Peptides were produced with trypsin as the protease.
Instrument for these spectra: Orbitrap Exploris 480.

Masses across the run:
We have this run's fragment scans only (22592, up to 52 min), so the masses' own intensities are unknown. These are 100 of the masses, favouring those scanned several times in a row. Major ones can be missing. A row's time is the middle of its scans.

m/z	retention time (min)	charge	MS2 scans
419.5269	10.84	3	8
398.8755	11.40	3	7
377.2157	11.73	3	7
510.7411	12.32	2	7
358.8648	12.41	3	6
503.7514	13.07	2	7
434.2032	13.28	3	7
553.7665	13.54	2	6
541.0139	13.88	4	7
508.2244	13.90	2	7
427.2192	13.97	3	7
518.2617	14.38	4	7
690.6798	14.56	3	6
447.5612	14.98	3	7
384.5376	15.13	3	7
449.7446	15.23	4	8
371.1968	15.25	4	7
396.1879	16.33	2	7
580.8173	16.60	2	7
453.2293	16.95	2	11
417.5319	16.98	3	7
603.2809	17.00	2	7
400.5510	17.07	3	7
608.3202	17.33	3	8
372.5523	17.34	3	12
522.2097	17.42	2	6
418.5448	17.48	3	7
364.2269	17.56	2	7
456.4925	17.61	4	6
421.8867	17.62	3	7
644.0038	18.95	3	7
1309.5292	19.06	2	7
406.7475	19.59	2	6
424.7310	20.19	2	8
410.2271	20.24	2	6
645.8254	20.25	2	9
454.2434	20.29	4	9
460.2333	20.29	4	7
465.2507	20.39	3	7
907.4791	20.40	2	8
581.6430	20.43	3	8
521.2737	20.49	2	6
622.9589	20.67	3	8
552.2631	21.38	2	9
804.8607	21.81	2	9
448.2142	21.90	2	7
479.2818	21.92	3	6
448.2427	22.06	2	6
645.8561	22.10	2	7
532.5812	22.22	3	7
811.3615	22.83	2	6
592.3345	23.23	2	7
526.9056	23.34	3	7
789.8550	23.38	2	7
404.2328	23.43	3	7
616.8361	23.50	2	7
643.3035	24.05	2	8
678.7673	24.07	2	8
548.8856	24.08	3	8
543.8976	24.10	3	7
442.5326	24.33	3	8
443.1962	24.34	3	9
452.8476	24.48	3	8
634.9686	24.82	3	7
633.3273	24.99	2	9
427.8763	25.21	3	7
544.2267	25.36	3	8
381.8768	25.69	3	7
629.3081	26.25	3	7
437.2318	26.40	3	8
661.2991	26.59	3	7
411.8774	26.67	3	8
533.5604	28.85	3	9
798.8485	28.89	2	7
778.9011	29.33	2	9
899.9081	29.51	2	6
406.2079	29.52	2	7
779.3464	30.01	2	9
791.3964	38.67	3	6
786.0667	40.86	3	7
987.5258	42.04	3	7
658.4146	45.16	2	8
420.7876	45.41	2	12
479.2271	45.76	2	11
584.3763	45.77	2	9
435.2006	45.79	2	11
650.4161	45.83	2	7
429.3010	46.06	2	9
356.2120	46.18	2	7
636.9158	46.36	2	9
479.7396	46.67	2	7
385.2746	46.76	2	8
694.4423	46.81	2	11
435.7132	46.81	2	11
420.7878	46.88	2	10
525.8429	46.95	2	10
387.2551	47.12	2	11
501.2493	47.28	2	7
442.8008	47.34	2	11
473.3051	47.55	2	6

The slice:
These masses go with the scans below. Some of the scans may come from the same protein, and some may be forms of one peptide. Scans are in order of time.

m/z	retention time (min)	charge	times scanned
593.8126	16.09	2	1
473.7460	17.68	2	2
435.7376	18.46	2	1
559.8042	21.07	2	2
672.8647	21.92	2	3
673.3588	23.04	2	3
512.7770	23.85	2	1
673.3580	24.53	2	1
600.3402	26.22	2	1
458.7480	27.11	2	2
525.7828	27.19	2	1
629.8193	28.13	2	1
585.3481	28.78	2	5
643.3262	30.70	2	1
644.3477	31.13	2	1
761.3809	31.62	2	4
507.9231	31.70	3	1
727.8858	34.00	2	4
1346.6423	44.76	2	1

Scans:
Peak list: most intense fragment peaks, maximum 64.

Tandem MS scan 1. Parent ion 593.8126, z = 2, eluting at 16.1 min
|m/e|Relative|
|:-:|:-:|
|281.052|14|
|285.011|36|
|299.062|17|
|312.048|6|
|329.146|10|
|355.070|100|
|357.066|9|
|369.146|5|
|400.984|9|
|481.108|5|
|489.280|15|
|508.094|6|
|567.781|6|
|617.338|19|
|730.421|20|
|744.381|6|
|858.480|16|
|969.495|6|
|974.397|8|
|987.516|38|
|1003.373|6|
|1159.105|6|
Plausible peptides:
#1 AQEQLQSAVGR (confidence 99%)
Peaks accounted for: 329.146: b3, 489.280: y5, 617.338: y6, 730.421: y7, 858.480: y8, 987.516: y9

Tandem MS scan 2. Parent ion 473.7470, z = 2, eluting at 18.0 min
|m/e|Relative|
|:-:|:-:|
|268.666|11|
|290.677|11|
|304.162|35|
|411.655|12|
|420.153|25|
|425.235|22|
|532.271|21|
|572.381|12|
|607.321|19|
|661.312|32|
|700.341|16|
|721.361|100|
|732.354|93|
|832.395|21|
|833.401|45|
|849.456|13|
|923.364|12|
Plausible peptides:
#1 LTAELDER (confidence 99%)
Peaks accounted for: 304.162: y2, 532.271: y4, 661.312: y5, 732.354: y6, 833.401: y7

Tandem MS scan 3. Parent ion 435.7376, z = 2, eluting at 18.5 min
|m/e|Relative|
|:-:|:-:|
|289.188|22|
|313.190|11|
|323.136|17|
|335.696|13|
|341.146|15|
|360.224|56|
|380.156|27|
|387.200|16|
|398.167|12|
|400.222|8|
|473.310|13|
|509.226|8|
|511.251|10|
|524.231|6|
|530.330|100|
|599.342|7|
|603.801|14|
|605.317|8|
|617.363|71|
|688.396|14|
Plausible peptides:
#1 [Gln->pyro-Glu]-QAASGLAAAK (confidence 99%)
Peaks accounted for: 289.188: y3, 313.190: int. GLAA, 323.136: b4-H2O, 335.696: y8-H2O²⁺, 341.146: b4, 360.224: y4, 380.156: b5-H2O, 398.167: b5, 473.310: y5, 511.251: b6, 530.330: y6, 617.363: y7, 688.396: y8

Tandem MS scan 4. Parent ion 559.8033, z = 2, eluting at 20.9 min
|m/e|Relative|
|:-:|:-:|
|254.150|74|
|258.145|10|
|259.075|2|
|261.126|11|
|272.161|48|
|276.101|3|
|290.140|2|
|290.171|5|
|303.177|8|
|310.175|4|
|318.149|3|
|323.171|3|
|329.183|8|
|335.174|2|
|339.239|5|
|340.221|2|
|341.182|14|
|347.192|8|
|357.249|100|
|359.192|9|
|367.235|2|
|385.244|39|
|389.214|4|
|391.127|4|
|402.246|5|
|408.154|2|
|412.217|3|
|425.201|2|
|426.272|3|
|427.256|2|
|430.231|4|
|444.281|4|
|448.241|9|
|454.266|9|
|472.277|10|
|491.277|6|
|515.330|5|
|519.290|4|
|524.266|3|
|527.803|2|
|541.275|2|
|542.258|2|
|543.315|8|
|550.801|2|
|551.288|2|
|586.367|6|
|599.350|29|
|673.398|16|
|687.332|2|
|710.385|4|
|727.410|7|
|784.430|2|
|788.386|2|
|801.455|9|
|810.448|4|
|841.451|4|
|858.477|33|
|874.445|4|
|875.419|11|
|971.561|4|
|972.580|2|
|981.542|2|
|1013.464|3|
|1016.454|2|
Plausible peptides:
#1 M[Oxidation]LGQSALVGAR (confidence 99%)
Peaks accounted for: 254.150: b3-CH4SO, 261.126: b2, 303.177: y3, 318.149: b3, 402.246: y4, 515.330: y5, 527.803: p-CH4SO²⁺, 550.801: p-H2O²⁺, 551.288: p-NH3²⁺, 586.367: y6, 673.398: y7, 784.430: y8-NH3, 801.455: y8, 841.451: y9-NH3, 858.477: y9, 971.561: y10

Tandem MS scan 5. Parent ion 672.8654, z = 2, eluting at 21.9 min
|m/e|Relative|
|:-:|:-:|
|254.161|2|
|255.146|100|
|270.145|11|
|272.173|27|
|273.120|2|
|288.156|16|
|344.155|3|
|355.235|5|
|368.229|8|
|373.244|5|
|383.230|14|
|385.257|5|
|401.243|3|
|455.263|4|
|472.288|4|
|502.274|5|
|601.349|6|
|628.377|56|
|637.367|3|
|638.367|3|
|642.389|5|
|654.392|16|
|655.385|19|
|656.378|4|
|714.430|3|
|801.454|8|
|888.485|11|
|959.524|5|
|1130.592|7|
Plausible peptides:
#1 ITGNASSIVANAAR (confidence 90%)
Peaks accounted for: 502.274: y5, 601.349: y6, 714.430: y7, 801.454: y8, 888.485: y9, 959.524: y10, 1130.592: y12

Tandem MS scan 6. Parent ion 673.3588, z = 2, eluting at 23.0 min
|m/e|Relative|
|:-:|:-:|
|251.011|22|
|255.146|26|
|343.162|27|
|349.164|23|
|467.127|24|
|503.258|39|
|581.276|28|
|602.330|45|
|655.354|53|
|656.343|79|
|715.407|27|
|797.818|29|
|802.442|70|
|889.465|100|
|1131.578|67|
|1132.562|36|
Compared with scan 5, this peptide measures about 0.99 Da heavier. Shifted by that mass: that scan's y5 to 503.258, y6 to 602.330, y7 to 715.407, y8 to 802.442, y9 to 889.465.
Plausible peptides:
#1 ITGNASSIVAN[Deamidated]AAR (confidence 85%)
Peaks accounted for: 503.258: y5, 602.330: y6, 715.407: y7, 802.442: y8, 889.465: y9, 1131.578: y12

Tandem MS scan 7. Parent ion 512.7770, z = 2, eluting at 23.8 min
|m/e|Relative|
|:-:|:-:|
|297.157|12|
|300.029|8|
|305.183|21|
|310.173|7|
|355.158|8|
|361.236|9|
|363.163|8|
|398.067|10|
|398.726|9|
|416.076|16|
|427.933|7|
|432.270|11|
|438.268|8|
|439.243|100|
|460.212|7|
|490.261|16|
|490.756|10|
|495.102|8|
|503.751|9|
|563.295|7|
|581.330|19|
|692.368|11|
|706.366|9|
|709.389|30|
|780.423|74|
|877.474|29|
Plausible peptides:
#1 FPAQYLSAK (confidence 99%)
Peaks accounted for: 297.157: int. PAQ, 305.183: y3, 439.243: y8²⁺, 581.330: y5, 692.368: y6-NH3, 709.389: y6, 780.423: y7, 877.474: y8

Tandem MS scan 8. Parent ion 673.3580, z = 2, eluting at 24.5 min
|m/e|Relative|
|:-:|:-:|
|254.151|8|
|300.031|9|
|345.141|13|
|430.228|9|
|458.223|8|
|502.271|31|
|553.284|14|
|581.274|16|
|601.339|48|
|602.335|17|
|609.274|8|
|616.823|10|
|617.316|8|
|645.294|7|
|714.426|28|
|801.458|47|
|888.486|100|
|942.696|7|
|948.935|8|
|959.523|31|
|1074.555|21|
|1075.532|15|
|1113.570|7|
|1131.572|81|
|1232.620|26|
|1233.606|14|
Against scan 5, the neutral mass is about 0.99 Da heavier. Shared peaks include that scan's y5, y6, y7, y8, y9 and y10. Shifted by that mass: that scan's y12 to 1131.572.
Plausible peptides:
#1 ITGN[Deamidated]ASSIVANAAR (confidence 99%)
Peaks accounted for: 254.151: b3-H2O, 345.141: int. TGN[Deamidated]A, 430.228: a5, 458.223: b5, 502.271: y5, 601.339: y6, 714.426: y7, 801.458: y8, 888.486: y9, 959.523: y10, 1074.555: y11, 1113.570: y12-H2O, 1131.572: y12, 1232.620: y13

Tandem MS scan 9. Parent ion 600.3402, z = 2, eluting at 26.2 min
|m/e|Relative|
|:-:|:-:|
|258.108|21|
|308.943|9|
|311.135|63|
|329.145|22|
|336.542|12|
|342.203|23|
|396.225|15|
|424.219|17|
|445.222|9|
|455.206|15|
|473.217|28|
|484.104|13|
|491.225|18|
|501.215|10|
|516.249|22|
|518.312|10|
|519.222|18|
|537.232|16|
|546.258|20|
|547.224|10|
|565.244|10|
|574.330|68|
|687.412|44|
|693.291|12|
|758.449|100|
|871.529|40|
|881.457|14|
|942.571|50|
Plausible peptides:
#1 EQALALGTQLR (confidence 99%)
Peaks accounted for: 258.108: b2, 311.135: b3-H2O, 329.145: b3, 424.219: b4-H2O, 574.330: y5, 687.412: y6, 758.449: y7, 871.529: y8, 942.571: y9

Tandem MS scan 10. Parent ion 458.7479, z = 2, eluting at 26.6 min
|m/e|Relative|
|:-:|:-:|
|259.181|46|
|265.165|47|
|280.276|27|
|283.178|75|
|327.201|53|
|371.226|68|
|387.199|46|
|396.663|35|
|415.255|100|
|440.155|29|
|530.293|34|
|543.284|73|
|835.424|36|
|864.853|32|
Plausible peptides:
#1 YPLGVPDR (confidence 85%)
Peaks accounted for: 387.199: y3, 530.293: b5, 543.284: y5

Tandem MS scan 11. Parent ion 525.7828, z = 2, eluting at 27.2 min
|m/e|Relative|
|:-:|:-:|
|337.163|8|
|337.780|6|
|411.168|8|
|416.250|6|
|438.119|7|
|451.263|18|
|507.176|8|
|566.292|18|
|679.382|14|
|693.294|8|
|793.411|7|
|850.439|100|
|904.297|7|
Plausible peptides:
#1 SLGNLDYIR (confidence 99%)
Peaks accounted for: 451.263: y3, 566.292: y4, 679.382: y5, 793.411: y6, 850.439: y7

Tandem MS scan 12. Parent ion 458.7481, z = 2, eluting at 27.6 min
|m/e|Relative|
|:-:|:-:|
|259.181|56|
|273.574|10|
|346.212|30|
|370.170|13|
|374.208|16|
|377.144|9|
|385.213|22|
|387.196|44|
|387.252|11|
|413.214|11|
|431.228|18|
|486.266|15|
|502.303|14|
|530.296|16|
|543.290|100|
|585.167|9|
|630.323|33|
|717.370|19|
The same precursor as scan 10. The peaks in common include that scan's b5, y3 and y5.
Plausible peptides:
#1 YPLGVPDR (confidence 90%)
Peaks accounted for: 346.212: a3, 370.170: y3-NH3, 374.208: b3, 387.196: y3, 413.214: b4-H2O, 431.228: b4, 486.266: y4, 502.303: a5, 530.296: b5, 543.290: y5

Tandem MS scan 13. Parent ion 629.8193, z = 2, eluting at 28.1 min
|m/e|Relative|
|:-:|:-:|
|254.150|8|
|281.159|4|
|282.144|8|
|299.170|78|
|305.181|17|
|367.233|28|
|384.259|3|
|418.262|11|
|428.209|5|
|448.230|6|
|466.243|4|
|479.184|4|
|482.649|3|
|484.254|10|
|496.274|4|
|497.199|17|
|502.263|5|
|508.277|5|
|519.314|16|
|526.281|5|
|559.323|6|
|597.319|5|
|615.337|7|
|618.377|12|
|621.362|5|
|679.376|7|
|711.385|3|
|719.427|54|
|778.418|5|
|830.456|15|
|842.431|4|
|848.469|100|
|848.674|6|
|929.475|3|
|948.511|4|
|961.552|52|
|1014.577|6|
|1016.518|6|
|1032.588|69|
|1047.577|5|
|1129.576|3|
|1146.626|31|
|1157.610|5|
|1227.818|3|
Plausible peptides:
#1 ELSSYFQSGLK (confidence 80%)
Peaks accounted for: 679.376: y6, 842.431: y7, 929.475: y8, 1016.518: y9, 1129.576: y10
Looks chimeric with: INALETVTIASK/2 at m/z 630.36, with 299.170: b3, 305.181: y3, 519.314: y5, 618.377: y6, 719.427: y7, 848.469: y8, 961.552: y9, 1032.588: y10

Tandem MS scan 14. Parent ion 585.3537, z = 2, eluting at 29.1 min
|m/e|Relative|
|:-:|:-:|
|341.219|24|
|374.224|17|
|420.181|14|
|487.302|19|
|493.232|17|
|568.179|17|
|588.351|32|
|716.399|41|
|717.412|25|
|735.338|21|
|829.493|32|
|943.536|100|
Plausible peptides:
#1 ILNLQTLQAR (confidence 99%)
Peaks accounted for: 341.219: b3, 487.302: y4, 588.351: y5, 716.399: y6, 829.493: y7, 943.536: y8

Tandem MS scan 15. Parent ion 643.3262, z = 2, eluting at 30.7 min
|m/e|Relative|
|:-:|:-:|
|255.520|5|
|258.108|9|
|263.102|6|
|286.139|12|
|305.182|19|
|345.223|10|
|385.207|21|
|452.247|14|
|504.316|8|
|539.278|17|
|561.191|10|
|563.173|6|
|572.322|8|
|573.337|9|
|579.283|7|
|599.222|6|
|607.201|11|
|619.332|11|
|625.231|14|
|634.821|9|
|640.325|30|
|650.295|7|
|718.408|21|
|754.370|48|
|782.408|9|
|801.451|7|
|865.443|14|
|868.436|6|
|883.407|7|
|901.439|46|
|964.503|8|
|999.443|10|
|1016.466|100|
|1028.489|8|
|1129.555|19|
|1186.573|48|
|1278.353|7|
Plausible peptides:
#1 VGLDFNTSFTGK (confidence 99%)
Peaks accounted for: 263.102: int. DF, 286.139: int. GLD, 305.182: y3, 385.207: b4, 452.247: y4, 539.278: y5, 634.821: p-NH3²⁺, 640.325: y6, 754.370: y7, 901.439: y8, 999.443: y9-NH3, 1016.466: y9, 1129.555: y10, 1186.573: y11

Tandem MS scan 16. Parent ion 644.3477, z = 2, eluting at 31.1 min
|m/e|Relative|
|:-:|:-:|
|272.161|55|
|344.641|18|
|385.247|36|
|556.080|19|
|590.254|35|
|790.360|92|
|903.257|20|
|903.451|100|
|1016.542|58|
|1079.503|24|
Plausible peptides:
#1 SAIILSLADDNR (confidence 90%)
Peaks accounted for: 272.161: b3, 385.247: b4, 590.254: y5, 790.360: y7, 903.451: y8, 1016.542: y9

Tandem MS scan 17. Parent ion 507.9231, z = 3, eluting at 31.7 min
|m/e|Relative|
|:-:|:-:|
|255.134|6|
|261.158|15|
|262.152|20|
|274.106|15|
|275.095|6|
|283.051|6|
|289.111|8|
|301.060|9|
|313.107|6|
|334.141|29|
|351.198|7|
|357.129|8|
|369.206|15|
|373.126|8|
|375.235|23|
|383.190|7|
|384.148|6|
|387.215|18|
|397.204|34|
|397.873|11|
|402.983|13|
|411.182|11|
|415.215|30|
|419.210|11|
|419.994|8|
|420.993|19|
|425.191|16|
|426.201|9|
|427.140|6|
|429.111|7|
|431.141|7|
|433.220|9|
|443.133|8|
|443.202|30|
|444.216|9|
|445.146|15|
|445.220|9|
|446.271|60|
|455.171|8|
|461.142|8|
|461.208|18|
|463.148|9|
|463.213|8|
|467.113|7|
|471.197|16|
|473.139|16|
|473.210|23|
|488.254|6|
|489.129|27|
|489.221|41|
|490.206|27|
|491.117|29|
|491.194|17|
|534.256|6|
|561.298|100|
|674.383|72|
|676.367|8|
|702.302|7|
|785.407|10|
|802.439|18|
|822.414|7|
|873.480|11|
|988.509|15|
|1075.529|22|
Plausible peptides:
#1 GEFLSDAQLDALSR (confidence 99%)
Peaks accounted for: 262.152: y2, 334.141: b3, 375.235: y3, 446.271: y4, 534.256: b5, 561.298: y5, 674.383: y6, 702.302: b7-H2O, 785.407: y7-NH3, 802.439: y7, 873.480: y8, 988.509: y9, 1075.529: y10

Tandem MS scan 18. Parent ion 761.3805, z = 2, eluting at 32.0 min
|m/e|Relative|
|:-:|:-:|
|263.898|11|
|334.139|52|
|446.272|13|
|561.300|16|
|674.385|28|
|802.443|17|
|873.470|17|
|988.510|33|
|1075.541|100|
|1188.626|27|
Same neutral mass as scan 17, in a different charge state and at about the same time. The peaks in common include scan 17's b3, y4, y5, y6, y7, y9 and y10.
Plausible peptides:
#1 GEFLSDAQLDALSR (confidence 99%)
Peaks accounted for: 334.139: b3, 446.272: y4, 561.300: y5, 674.385: y6, 802.443: y7, 988.510: y9, 1075.541: y10, 1188.626: y11

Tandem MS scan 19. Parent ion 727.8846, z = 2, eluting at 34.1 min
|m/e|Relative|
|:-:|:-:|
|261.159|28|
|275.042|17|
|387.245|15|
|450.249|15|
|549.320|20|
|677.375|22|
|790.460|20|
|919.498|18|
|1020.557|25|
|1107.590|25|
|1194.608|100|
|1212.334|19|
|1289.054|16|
Plausible peptides:
#1 FLSSTELQVAFGR (confidence 99%)
Peaks accounted for: 261.159: b2, 450.249: y4, 549.320: y5, 677.375: y6, 790.460: y7, 919.498: y8, 1020.557: y9, 1107.590: y10, 1194.608: y11

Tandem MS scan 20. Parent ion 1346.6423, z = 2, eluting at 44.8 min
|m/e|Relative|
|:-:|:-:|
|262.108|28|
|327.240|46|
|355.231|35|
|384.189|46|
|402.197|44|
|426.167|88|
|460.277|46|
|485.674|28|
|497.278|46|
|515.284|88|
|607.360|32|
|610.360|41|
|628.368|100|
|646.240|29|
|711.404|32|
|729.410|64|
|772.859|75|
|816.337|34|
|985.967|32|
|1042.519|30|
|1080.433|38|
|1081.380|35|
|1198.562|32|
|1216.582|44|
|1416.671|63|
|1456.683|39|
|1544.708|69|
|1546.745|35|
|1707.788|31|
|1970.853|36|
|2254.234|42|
Plausible peptides:
#1 SAATALLTGEDADEAGAYFDYVIGALS selected as M+1 (confidence 90%)
Peaks accounted for: 384.189: b5-H2O, 402.197: b5, 426.167: int. YFD, 460.277: y5, 497.278: b6-H2O, 515.284: b6, 610.360: b7-H2O, 628.368: b7, 711.404: b8-H2O, 729.410: b8, 1198.562: b13-H2O, 1216.582: b13, 1416.671: b15, 1544.708: b17, 1707.788: b18

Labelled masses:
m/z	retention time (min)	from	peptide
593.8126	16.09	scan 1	AQEQLQSAVGR
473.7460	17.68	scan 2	LTAELDER
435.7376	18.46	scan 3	[Gln->pyro-Glu]-QAASGLAAAK
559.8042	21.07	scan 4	M[Oxidation]LGQSALVGAR
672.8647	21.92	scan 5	ITGNASSIVANAAR
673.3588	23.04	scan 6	ITGNASSIVAN[Deamidated]AAR
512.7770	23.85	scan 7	FPAQYLSAK
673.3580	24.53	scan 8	ITGN[Deamidated]ASSIVANAAR
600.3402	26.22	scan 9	EQALALGTQLR
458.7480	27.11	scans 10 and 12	YPLGVPDR
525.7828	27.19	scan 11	SLGNLDYIR
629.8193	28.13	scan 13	ELSSYFQSGLK (uncertain)
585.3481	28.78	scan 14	ILNLQTLQAR
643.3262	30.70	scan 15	VGLDFNTSFTGK
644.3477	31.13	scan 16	SAIILSLADDNR
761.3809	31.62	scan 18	GEFLSDAQLDALSR
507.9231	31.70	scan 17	GEFLSDAQLDALSR
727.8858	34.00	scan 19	FLSSTELQVAFGR
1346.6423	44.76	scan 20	SAATALLTGEDADEAGAYFDYVIGALS selected as M+1